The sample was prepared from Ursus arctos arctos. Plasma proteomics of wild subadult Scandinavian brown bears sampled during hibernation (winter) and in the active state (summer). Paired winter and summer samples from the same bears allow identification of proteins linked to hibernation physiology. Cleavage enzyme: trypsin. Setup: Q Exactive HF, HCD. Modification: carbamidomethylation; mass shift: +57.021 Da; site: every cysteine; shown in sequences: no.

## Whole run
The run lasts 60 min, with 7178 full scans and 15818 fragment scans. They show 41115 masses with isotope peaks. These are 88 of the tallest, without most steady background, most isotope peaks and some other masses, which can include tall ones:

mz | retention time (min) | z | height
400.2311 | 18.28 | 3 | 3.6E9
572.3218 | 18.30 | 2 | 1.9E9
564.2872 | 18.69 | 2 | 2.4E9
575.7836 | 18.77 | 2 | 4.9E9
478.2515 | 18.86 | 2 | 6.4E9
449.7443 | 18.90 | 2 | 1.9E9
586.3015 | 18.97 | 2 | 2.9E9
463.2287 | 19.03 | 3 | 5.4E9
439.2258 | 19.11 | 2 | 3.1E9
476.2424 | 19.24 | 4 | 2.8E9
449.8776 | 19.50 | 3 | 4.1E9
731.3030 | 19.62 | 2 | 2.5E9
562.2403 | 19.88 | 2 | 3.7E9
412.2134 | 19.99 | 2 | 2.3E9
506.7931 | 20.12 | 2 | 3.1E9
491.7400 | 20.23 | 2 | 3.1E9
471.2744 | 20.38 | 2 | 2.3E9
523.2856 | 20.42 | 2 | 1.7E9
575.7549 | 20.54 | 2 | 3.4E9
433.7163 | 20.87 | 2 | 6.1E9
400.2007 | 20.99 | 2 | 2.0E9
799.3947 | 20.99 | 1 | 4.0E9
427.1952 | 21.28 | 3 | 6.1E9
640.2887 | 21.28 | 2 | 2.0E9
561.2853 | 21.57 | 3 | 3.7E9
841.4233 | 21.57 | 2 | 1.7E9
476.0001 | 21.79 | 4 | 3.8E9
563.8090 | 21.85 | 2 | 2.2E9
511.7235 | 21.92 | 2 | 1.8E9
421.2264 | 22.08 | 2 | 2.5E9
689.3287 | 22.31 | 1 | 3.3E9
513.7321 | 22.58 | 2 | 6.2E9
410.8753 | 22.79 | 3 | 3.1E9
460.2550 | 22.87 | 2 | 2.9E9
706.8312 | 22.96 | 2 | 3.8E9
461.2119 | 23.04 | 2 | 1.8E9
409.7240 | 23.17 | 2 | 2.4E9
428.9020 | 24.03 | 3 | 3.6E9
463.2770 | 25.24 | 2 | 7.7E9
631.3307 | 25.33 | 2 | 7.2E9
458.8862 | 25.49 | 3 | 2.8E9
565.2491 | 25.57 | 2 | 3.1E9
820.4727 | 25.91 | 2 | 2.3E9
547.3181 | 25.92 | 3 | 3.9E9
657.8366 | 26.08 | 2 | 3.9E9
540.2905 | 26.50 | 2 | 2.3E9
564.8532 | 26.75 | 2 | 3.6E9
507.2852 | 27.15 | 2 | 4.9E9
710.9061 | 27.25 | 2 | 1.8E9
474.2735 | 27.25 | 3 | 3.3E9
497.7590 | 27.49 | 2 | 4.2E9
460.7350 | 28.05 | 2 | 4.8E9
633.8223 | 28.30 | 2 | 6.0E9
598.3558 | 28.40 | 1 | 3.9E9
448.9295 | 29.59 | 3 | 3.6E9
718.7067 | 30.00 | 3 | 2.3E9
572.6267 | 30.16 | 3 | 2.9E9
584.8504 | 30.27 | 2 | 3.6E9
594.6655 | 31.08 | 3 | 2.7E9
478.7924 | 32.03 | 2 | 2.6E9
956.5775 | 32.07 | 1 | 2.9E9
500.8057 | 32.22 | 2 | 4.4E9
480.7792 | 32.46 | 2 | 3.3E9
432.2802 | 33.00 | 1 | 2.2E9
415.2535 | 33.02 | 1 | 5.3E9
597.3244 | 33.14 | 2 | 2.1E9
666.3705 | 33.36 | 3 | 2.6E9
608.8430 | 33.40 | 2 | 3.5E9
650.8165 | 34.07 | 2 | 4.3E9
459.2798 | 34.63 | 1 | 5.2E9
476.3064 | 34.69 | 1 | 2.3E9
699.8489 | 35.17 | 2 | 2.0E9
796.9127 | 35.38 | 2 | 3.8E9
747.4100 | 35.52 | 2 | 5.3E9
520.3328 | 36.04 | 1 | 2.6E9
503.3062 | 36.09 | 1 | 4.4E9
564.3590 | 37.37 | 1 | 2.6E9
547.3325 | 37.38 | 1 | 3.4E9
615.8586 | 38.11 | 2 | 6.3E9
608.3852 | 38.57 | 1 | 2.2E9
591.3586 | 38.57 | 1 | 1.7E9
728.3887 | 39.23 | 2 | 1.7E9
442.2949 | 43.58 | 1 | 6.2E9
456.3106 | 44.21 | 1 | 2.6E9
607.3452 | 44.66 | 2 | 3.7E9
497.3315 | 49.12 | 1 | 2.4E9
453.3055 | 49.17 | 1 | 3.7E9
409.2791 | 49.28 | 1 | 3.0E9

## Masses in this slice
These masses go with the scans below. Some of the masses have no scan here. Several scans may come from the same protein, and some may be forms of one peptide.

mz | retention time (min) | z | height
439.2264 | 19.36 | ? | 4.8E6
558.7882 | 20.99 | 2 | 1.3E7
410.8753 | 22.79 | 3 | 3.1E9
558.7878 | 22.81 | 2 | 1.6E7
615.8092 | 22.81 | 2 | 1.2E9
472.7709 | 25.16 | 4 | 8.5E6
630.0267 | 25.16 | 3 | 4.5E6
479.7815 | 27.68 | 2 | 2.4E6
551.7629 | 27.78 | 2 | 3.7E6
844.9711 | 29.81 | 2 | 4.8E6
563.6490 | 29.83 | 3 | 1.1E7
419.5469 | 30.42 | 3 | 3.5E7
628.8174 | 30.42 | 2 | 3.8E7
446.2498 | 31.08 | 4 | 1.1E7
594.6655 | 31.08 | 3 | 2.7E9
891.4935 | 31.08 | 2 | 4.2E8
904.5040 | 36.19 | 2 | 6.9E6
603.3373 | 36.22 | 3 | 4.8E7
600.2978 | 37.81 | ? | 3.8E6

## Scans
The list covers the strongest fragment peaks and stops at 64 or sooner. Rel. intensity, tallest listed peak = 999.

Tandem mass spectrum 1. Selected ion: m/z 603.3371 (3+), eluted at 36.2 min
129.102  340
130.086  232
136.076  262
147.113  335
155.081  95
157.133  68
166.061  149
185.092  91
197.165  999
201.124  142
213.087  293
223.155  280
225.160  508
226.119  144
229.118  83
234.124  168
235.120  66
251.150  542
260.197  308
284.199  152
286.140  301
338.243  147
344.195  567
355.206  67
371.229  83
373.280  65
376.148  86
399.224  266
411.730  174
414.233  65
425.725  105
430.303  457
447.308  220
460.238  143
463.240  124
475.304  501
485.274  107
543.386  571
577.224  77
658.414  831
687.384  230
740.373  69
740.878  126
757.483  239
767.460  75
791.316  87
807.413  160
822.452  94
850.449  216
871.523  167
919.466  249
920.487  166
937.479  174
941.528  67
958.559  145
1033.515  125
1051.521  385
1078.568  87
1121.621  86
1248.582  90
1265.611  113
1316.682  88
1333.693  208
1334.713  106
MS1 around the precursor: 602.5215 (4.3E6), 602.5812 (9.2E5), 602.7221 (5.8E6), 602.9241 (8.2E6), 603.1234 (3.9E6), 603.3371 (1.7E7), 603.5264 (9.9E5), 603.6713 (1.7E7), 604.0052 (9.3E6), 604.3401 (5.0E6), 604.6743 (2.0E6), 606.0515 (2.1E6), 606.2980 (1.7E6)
Assigned peaks: 147.113 [y1], 260.197 [y2], 373.280 [y3], 430.303 [y4], 543.386 [y5], 658.414 [y6], 757.483 [y7], 871.523 [y8], 958.559 [y9], 1121.621 [y10], 1333.693 [y12], 225.160 [b2], 338.243 [b3], 475.304 [b4], 687.384 [b6], 344.195 [b6^2+], 850.449 [b7], 425.725 [b7^2+], 937.479 [b8], 1051.521 [b9], 1265.611 [b11], 129.102 [y1-H2O], 130.086 [y1-NH3], 941.528 [y9-NH3], 1316.682 [y12-NH3], 919.466 [b8-H2O], 460.238 [b8-H2O^2+], 1033.515 [b9-H2O], 1248.582 [b11-NH3], 822.452 [b15-H2O^2+], 197.165 [a2], 447.308 [a4], 185.092 [internal PD-CO], 201.124 [internal DI-CO], 213.087 [internal PD], 223.155 [internal LH-CO], 229.118 [internal DI], 235.120 [internal HP], 251.150 [internal LH], 284.199 [internal IGL], 286.140 [internal DIG], 376.148 [internal PDY], 399.224 [internal DIGL], 577.224 [internal PDYSN], 136.076 [immonium Y]
Sequences that fit:
1) (+26)-VVLHPDYSNVDIGLIK | 85%
Source protein: Haptoglobin (A0A452S2W8, Ursus americanus)

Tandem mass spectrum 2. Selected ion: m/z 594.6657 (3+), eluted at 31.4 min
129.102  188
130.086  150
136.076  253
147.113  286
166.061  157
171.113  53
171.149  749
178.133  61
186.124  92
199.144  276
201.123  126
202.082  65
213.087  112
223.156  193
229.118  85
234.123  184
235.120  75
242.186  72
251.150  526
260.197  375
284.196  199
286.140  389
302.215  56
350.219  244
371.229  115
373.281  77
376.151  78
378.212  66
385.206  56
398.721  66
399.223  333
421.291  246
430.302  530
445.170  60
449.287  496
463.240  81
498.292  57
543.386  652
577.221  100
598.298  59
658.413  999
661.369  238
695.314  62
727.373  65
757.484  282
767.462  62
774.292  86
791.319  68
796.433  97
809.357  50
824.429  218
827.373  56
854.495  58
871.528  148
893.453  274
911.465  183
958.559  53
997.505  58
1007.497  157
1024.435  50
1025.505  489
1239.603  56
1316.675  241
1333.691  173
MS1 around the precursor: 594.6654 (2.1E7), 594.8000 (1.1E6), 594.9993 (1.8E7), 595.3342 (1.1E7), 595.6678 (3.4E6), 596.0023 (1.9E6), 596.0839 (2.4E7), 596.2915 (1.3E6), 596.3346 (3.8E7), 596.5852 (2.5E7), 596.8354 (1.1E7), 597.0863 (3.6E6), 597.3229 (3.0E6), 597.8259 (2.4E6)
Compared with scan 1, the neutral mass is about 26.01 Da lighter. The peaks in common include that scan's y3, y4, y5, y6, y7, y8, y9 and y12. Moved by the same mass: that scan's b2 to 199.144, b4 to 449.287, b6 to 661.369, b7 to 824.429, b8 to 911.465.
Assigned peaks: 147.113 [y1], 260.197 [y2], 373.281 [y3], 430.302 [y4], 543.386 [y5], 658.413 [y6], 757.484 [y7], 871.528 [y8], 958.559 [y9], 1333.691 [y12], 199.144 [b2], 449.287 [b4], 661.369 [b6], 824.429 [b7], 911.465 [b8], 1025.505 [b9], 1239.603 [b11], 129.102 [y1-H2O], 130.086 [y1-NH3], 242.186 [y2-H2O], 854.495 [y8-NH3], 1316.675 [y12-NH3], 727.373 [y13-NH3^2+], 893.453 [b8-H2O], 1007.497 [b9-H2O], 171.149 [a2], 421.291 [a4], 796.433 [a7], 997.505 [a9], 171.113 [internal IG], 201.123 [internal DI-CO], 202.082 [internal SN], 213.087 [internal PD], 223.156 [internal LH-CO], 229.118 [internal DI], 235.120 [internal HP], 251.150 [internal LH], 284.196 [internal IGL], 286.140 [internal DIG], 350.219 [internal VLH], 376.151 [internal PDY], 385.206 [internal VDIG], 399.223 [internal DIGL], 577.221 [internal PDYSN], 136.076 [immonium Y]
Sequences that fit:
1) VVLHPDYSNVDIGLIK | 99%
Source protein: Haptoglobin (A0A452S2W8, Ursus americanus)

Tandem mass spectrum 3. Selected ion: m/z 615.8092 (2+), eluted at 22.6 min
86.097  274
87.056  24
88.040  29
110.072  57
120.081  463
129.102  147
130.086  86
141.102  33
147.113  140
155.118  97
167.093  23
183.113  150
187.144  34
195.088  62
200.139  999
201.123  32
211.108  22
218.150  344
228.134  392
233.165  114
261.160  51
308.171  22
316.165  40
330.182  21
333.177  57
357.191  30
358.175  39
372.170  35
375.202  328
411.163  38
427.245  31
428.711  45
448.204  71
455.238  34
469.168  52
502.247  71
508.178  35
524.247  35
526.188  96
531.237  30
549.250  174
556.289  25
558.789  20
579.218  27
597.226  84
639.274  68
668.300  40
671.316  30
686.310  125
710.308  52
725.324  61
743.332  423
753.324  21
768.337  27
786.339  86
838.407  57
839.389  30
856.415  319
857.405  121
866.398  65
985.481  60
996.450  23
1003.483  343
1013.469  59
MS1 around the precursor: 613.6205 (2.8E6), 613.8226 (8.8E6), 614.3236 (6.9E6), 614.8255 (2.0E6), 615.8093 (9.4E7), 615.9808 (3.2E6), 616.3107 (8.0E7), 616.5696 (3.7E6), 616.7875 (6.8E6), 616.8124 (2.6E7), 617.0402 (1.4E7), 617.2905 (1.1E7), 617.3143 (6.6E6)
Assigned peaks: 147.113 [y1], 218.150 [y2], 333.177 [y3], 448.204 [y4], 549.250 [y5], 686.310 [y6], 743.332 [y7], 372.170 [y7^2+], 856.415 [y8], 428.711 [y8^2+], 1003.483 [y9], 502.247 [y9^2+], 558.789 [y10^2+], 228.134 [b2], 375.202 [b3], 1013.469 [b9], 129.102 [y1-H2O], 130.086 [y1-NH3], 201.123 [y2-NH3], 531.237 [y5-H2O], 668.300 [y6-H2O], 725.324 [y7-H2O], 838.407 [y8-H2O], 839.389 [y8-NH3], 985.481 [y9-H2O], 211.108 [b2-NH3], 357.191 [b3-H2O], 358.175 [b3-NH3], 996.450 [b9-NH3], 87.056 [a1], 200.139 [a2], 167.093 [internal GH-CO], 195.088 [internal GH], 233.165 [internal LF-CO], 261.160 [internal LF], 308.171 [internal LGH], 411.163 [internal GHTD], 455.238 [internal FLGH], 469.168 [internal HTDD], 86.097 [immonium L/I], 88.040 [immonium D], 110.072 [immonium H], 120.081 [immonium F]
Sequences that fit:
1) NLFLGHTDDAK | 99%
Source protein: Haptoglobin (A0A452S2W8, Ursus americanus)

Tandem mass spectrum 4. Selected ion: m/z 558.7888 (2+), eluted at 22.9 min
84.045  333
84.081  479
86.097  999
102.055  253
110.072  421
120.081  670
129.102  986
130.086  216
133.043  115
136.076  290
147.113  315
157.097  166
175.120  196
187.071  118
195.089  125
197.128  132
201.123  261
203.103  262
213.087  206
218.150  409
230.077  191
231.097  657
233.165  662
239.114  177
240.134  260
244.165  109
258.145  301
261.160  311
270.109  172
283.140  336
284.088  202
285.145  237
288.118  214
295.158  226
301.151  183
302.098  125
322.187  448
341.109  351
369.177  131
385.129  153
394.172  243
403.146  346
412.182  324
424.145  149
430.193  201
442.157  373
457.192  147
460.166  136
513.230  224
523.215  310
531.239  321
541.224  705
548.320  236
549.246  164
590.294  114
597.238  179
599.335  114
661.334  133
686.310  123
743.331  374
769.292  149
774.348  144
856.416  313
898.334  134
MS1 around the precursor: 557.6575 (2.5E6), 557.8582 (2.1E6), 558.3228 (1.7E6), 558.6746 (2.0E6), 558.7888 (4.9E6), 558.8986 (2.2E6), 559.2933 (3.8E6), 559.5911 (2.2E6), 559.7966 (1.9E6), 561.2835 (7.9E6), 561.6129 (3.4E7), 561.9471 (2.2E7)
Relative to scan 3, this peptide measures about 114.04 Da lighter. The two peak together, so the shorter may have broken off the longer in the ion source. The peaks in common include that scan's y1, y2, y5, y6, y7 and y8. Moved by the same mass: that scan's b3 to 261.160 (b2 here).
Assigned peaks: 147.113 [y1], 218.150 [y2], 549.246 [y5], 686.310 [y6], 743.331 [y7], 856.416 [y8], 261.160 [b2], 129.102 [y1-H2O], 130.086 [y1-NH3], 201.123 [y2-NH3], 430.193 [y4-H2O], 531.239 [y5-H2O], 233.165 [a2], 302.098 [internal DDA], 403.146 [internal TDDA], 84.081 [immonium K-NH3], 86.097 [immonium L/I], 110.072 [immonium H], 120.081 [immonium F]
Sequences that fit:
1) LFLGHTDDAK | 99%
Source protein: Haptoglobin (A0A452S2W8, Ursus americanus)

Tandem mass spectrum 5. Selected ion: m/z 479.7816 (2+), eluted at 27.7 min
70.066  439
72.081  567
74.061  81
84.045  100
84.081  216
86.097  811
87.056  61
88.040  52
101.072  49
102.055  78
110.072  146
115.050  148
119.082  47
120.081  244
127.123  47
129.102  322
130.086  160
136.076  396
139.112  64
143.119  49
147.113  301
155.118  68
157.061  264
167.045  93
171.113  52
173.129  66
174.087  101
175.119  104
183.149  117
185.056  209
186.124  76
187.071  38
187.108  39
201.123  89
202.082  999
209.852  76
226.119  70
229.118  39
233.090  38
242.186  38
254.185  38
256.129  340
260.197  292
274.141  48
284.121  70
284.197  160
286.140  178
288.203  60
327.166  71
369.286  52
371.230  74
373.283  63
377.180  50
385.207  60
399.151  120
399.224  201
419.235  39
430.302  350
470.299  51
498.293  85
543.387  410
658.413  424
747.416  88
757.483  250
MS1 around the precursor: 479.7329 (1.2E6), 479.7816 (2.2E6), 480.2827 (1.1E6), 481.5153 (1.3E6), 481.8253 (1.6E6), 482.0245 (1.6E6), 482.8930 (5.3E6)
Compared with scan 2, the neutral mass is about 823.43 Da lighter. Shared peaks include that scan's y1, y2, y3, y4, y5, y6 and y7. Shifted by that mass: scan 2's b9 to 202.082 (b2 here).
Assigned peaks: 147.113 [y1], 260.197 [y2], 373.283 [y3], 430.302 [y4], 543.387 [y5], 658.413 [y6], 757.483 [y7], 202.082 [b2], 129.102 [y1-H2O], 130.086 [y1-NH3], 242.186 [y2-H2O], 185.056 [b2-NH3], 284.121 [b3-NH3], 399.151 [b4-NH3], 174.087 [a2], 143.119 [internal IG-CO], 171.113 [internal IG], 201.123 [internal DI-CO], 229.118 [internal DI], 284.197 [internal IGL], 286.140 [internal DIG], 385.207 [internal VDIG], 399.224 [internal DIGL], 72.081 [immonium V], 84.081 [immonium K-NH3], 86.097 [immonium L/I], 87.056 [immonium N], 88.040 [immonium D]
Sequences that fit:
1) SNVDIGLIK | 99%
Source protein: Haptoglobin (A0A452S2W8, Ursus americanus)

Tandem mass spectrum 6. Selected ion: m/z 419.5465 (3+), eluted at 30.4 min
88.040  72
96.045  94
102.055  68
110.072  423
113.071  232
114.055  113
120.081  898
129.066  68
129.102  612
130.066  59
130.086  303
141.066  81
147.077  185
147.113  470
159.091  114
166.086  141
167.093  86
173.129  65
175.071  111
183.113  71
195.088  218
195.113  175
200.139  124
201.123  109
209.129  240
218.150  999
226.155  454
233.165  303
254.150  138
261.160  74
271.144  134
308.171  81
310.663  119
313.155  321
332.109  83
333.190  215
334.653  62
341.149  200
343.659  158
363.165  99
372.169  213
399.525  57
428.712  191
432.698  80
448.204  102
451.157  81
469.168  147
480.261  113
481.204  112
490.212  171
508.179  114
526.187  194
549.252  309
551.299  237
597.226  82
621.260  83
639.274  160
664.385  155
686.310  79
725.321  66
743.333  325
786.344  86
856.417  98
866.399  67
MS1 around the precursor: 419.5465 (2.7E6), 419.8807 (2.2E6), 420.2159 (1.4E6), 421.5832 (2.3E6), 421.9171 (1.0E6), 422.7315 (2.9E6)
Against scan 3, this peptide measures about 26.01 Da heavier. The peaks in common include that scan's y2, y4, y5, y6, y7, y7^2+, y8 and y8^2+. Shifted by that mass: that scan's b2 to 254.150.
Assigned peaks: 147.113 [y1], 218.150 [y2], 167.093 [y3^2+], 448.204 [y4], 549.252 [y5], 686.310 [y6], 343.659 [y6^2+], 743.333 [y7], 372.169 [y7^2+], 856.417 [y8], 428.712 [y8^2+], 141.066 [b1], 254.150 [b2], 129.102 [y1-H2O], 130.086 [y1-NH3], 200.139 [y2-H2O], 201.123 [y2-NH3], 334.653 [y6-H2O^2+], 725.321 [y7-H2O], 363.165 [y7-H2O^2+], 113.071 [a1], 226.155 [a2], 195.088 [internal GH], 233.165 [internal LF-CO], 261.160 [internal LF], 308.171 [internal LGH], 332.109 [internal TDD], 469.168 [internal HTDD], 88.040 [immonium D], 110.072 [immonium H], 120.081 [immonium F]
Sequences that fit:
1) (+26)-NLFLGHTDDAK | 90%
Source protein: Haptoglobin (A0A452S2W8, Ursus americanus)

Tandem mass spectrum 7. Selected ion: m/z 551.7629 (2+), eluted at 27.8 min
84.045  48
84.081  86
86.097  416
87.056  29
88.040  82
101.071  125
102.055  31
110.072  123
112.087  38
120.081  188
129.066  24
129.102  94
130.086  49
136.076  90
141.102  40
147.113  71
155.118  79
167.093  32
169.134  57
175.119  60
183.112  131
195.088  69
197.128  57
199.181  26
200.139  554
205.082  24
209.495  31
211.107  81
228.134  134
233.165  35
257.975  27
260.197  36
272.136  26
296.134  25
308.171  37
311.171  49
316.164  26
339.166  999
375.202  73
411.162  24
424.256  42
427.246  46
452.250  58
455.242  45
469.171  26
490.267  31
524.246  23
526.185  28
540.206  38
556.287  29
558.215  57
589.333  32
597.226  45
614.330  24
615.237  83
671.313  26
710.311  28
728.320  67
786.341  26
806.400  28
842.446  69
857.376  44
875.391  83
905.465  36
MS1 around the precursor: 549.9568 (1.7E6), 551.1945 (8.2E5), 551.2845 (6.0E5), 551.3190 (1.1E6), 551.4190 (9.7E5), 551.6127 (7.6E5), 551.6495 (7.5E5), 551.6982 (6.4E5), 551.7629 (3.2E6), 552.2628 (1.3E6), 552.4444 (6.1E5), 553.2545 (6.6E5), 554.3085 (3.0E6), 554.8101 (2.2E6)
Compared with scan 3, the neutral mass is about 128.09 Da lighter. Shared peaks include that scan's b2 and b3. Moved by the same mass: that scan's y3 to 205.082 (y2 here), y6 to 558.215 (y5 here), y7 to 615.237 (y6 here), y8 to 728.320 (y7 here), y9 to 875.391 (y8 here).
Assigned peaks: 205.082 [y2], 558.215 [y5], 615.237 [y6], 728.320 [y7], 875.391 [y8], 228.134 [b2], 375.202 [b3], 540.206 [y5-H2O], 597.226 [y6-H2O], 710.311 [y7-H2O], 857.376 [y8-H2O], 211.107 [b2-NH3], 87.056 [a1], 200.139 [a2], 296.134 [internal GHT], 308.171 [internal LGH], 411.162 [internal GHTD], 455.242 [internal FLGH], 86.097 [immonium L/I], 88.040 [immonium D], 110.072 [immonium H], 120.081 [immonium F]
Sequences that fit:
1) NLFLGHTDDA | 99%
Source protein: Haptoglobin (A0A452S2W8, Ursus americanus)

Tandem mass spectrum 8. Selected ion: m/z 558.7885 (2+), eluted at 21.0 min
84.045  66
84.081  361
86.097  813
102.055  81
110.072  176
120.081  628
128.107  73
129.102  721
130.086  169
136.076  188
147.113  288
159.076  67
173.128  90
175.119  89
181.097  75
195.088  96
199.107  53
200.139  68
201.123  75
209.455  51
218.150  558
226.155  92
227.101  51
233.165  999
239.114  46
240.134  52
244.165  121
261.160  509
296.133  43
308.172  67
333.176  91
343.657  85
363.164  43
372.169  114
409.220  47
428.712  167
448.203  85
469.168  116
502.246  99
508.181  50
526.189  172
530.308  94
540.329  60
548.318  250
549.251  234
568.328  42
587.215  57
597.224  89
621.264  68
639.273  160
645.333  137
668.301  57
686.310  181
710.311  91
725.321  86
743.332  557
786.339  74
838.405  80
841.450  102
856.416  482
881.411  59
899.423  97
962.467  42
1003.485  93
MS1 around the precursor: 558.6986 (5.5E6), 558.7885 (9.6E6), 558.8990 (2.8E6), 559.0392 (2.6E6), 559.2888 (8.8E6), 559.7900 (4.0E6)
The same precursor as scan 4, but 2 min earlier. Shared peaks include scan 4's b2, y1, y2, y5, y6, y7 and y8.
Assigned peaks: 147.113 [y1], 218.150 [y2], 333.176 [y3], 448.203 [y4], 549.251 [y5], 686.310 [y6], 343.657 [y6^2+], 743.332 [y7], 372.169 [y7^2+], 856.416 [y8], 428.712 [y8^2+], 1003.485 [y9], 502.246 [y9^2+], 261.160 [b2], 568.328 [b5], 899.423 [b8], 129.102 [y1-H2O], 130.086 [y1-NH3], 200.139 [y2-H2O], 201.123 [y2-NH3], 668.301 [y6-H2O], 725.321 [y7-H2O], 363.164 [y7-H2O^2+], 838.405 [y8-H2O], 881.411 [b8-H2O], 233.165 [a2], 540.329 [a5], 195.088 [internal GH], 239.114 [internal HT], 296.133 [internal GHT], 308.172 [internal LGH], 409.220 [internal LGHT], 469.168 [internal HTDD], 84.081 [immonium K-NH3], 86.097 [immonium L/I], 110.072 [immonium H], 120.081 [immonium F]
Sequences that fit:
1) LFLGHTDDAK | 99%
Source protein: Haptoglobin (A0A452S2W8, Ursus americanus)

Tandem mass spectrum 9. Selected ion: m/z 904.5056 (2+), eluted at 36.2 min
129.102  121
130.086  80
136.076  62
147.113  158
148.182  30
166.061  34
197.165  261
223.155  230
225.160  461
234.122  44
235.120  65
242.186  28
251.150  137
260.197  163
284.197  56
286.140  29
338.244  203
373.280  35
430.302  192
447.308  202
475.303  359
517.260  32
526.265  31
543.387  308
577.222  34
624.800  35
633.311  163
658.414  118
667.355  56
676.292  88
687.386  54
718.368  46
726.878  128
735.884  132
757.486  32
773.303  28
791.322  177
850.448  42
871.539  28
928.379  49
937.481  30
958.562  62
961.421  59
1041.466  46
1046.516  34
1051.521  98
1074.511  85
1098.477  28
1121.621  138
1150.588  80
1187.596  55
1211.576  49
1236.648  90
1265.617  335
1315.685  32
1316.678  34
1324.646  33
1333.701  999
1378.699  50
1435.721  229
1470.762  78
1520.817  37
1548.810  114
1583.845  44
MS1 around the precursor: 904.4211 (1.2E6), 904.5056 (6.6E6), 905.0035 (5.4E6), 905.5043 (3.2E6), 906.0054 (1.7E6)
The same neutral mass as scan 1, at another charge and at about the same time. Recurring here: that scan's y3, y4, y5, y6, y7, y9, y10 and y12.
Assigned peaks: 147.113 [y1], 260.197 [y2], 373.280 [y3], 430.302 [y4], 543.387 [y5], 658.414 [y6], 757.486 [y7], 958.562 [y9], 1121.621 [y10], 1236.648 [y11], 1333.701 [y12], 667.355 [y12^2+], 1470.762 [y13], 735.884 [y13^2+], 1583.845 [y14], 225.160 [b2], 338.244 [b3], 475.303 [b4], 687.386 [b6], 850.448 [b7], 937.481 [b8], 1051.521 [b9], 526.265 [b9^2+], 1150.588 [b10], 1265.617 [b11], 633.311 [b11^2+], 1378.699 [b12], 1435.721 [b13], 718.368 [b13^2+], 1548.810 [b14], 129.102 [y1-H2O], 130.086 [y1-NH3], 242.186 [y2-H2O], 1315.685 [y12-H2O], 1316.678 [y12-NH3], 726.878 [y13-H2O^2+], 517.260 [b9-H2O^2+], 624.800 [b11-NH3^2+], 197.165 [a2], 447.308 [a4], 1520.817 [a14], 223.155 [internal LH-CO], 235.120 [internal HP], 251.150 [internal LH], 284.197 [internal IGL], 286.140 [internal DIG], 577.222 [internal PDYSN], 676.292 [internal PDYSNV], 136.076 [immonium Y]
Sequences that fit:
1) (+26)-VVLHPDYSNVDIGLIK | 75%
Source protein: Haptoglobin (A0A452S2W8, Ursus americanus), if the peptide is right

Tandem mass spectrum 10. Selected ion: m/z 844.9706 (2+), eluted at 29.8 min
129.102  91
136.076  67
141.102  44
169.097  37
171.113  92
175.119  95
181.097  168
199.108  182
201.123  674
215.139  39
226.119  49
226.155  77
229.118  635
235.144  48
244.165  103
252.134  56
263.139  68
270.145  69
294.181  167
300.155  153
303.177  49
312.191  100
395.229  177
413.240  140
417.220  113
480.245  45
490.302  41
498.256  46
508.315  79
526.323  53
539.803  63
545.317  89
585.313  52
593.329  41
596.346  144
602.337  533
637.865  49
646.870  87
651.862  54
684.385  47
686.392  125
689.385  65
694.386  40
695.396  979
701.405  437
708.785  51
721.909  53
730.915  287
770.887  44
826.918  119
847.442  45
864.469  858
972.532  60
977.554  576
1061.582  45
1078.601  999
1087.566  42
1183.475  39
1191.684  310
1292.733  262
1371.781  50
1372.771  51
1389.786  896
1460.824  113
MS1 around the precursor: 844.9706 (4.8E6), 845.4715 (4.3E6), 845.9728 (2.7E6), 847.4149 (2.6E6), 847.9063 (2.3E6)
Assigned peaks: 175.119 [y1], 303.177 [y2], 417.220 [y3], 545.317 [y4], 602.337 [y5], 701.405 [y6], 864.469 [y7], 977.554 [y8], 1078.601 [y9], 539.803 [y9^2+], 1191.684 [y10], 596.346 [y10^2+], 1292.733 [y11], 646.870 [y11^2+], 1389.786 [y12], 695.396 [y12^2+], 1460.824 [y13], 730.915 [y13^2+], 229.118 [b2], 300.155 [b3], 498.256 [b5], 585.313 [y5-NH3], 684.385 [y6-NH3], 847.442 [y7-NH3], 1061.582 [y9-NH3], 637.865 [y11-H2O^2+], 1371.781 [y12-H2O], 1372.771 [y12-NH3], 686.392 [y12-H2O^2+], 721.909 [y13-H2O^2+], 480.245 [b5-H2O], 593.329 [b6-H2O], 201.123 [a2], 141.102 [internal AP-CO], 169.097 [internal AP], 171.113 [internal PT-CO], 181.097 [internal PT-H2O], 199.108 [internal PT], 215.139 [internal TL], 235.144 [internal YV-CO], 252.134 [internal APT-H2O], 263.139 [internal YV], 270.145 [internal APT], 294.181 [internal PTL-H2O], 312.191 [internal PTL], 413.240 [internal PTLT], 526.323 [internal PTLTL], 689.385 [internal PTLTLY], 136.076 [immonium Y]
Sequences that fit:
1) DIAPTLTLYVGKNQR | 99%
Source protein: Haptoglobin (A0A452S2W8, Ursus americanus)

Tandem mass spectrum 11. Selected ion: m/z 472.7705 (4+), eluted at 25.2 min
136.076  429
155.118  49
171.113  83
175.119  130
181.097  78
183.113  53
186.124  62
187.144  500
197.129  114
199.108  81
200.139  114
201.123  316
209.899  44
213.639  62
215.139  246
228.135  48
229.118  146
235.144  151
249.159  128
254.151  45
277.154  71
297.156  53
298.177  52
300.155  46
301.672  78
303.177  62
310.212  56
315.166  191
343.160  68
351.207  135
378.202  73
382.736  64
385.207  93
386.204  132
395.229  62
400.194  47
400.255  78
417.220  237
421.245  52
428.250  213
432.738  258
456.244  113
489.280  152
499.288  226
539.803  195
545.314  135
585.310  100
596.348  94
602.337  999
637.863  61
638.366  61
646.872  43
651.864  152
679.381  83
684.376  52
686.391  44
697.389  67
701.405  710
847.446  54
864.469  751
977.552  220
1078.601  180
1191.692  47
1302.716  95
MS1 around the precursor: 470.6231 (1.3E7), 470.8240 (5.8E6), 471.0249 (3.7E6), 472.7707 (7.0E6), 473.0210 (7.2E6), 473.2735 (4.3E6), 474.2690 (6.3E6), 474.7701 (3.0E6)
Relative to scan 10, this peptide measures about 199.13 Da heavier. Shared peaks include that scan's y5, y6, y7, y8, y9, y9^2+, y10 and y11^2+. Moved by the same mass: that scan's b2 to 428.250 (b4 here), b3 to 499.288 (b5 here), b5 to 697.389 (b7 here).
Assigned peaks: 175.119 [y1], 303.177 [y2], 417.220 [y3], 545.314 [y4], 602.337 [y5], 301.672 [y5^2+], 701.405 [y6], 351.207 [y6^2+], 864.469 [y7], 432.738 [y7^2+], 977.552 [y8], 489.280 [y8^2+], 1078.601 [y9], 539.803 [y9^2+], 1191.692 [y10], 646.872 [y11^2+], 200.139 [b2], 315.166 [b3], 428.250 [b4], 499.288 [b5], 697.389 [b7], 400.194 [y3-NH3], 585.310 [y5-NH3], 684.376 [y6-NH3], 847.446 [y7-NH3], 637.863 [y11-H2O^2+], 686.391 [y12-H2O^2+], 183.113 [b2-NH3], 297.156 [b3-H2O], 679.381 [b7-H2O], 400.255 [a4], 171.113 [internal PT-CO], 181.097 [internal PT-H2O], 186.124 [internal GK], 187.144 [internal TL-CO], 197.129 [internal TL-H2O], 199.108 [internal PT], 201.123 [internal DI-CO], 215.139 [internal TL], 229.118 [internal DI], 249.159 [internal LY-CO], 277.154 [internal LY], 300.155 [internal DIA], 378.202 [internal TLY], 136.076 [immonium Y], 638.366 [y11-H2O^2+ iso1]
Sequences that fit:
1) AKDIAPTLTLYVGKNQR | 99%
Source protein: Haptoglobin (A0A452S2W8, Ursus americanus)

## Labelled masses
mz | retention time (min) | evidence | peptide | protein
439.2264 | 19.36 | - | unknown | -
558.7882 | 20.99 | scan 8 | LFLGHTDDAK | Haptoglobin (A0A452S2W8)
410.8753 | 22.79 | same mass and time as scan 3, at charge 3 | NLFLGHTDDAK | Haptoglobin (A0A452S2W8)
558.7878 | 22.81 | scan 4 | LFLGHTDDAK | Haptoglobin (A0A452S2W8)
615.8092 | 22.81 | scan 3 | NLFLGHTDDAK | Haptoglobin (A0A452S2W8)
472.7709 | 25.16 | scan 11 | AKDIAPTLTLYVGKNQR | Haptoglobin (A0A452S2W8)
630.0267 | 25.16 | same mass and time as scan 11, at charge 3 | AKDIAPTLTLYVGKNQR | Haptoglobin (A0A452S2W8)
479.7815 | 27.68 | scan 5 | SNVDIGLIK | Haptoglobin (A0A452S2W8)
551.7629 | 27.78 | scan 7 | NLFLGHTDDA | Haptoglobin (A0A452S2W8)
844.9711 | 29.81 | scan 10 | DIAPTLTLYVGKNQR | Haptoglobin (A0A452S2W8)
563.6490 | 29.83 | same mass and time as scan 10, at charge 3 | DIAPTLTLYVGKNQR | Haptoglobin (A0A452S2W8)
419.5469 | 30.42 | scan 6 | (+26)-NLFLGHTDDAK | Haptoglobin (A0A452S2W8)
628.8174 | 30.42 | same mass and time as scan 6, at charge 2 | (+26)-NLFLGHTDDAK | Haptoglobin (A0A452S2W8)
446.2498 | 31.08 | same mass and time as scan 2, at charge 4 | VVLHPDYSNVDIGLIK | Haptoglobin (A0A452S2W8)
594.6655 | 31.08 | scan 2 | VVLHPDYSNVDIGLIK | Haptoglobin (A0A452S2W8)
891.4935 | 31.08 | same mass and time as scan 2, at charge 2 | VVLHPDYSNVDIGLIK | Haptoglobin (A0A452S2W8)
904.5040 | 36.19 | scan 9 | (+26)-VVLHPDYSNVDIGLIK (uncertain) | Haptoglobin (A0A452S2W8), if the peptide is right
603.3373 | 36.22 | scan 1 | (+26)-VVLHPDYSNVDIGLIK | Haptoglobin (A0A452S2W8)
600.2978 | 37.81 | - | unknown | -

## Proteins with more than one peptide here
- Scans 1, 2, 3, 4, 5, 6, 7, 8, 10 and 11: 7 peptides of Haptoglobin (A0A452S2W8, Ursus americanus). These scans cover residues 143-170 and 176-191 of its 346 residues. Scan 9 may belong here too.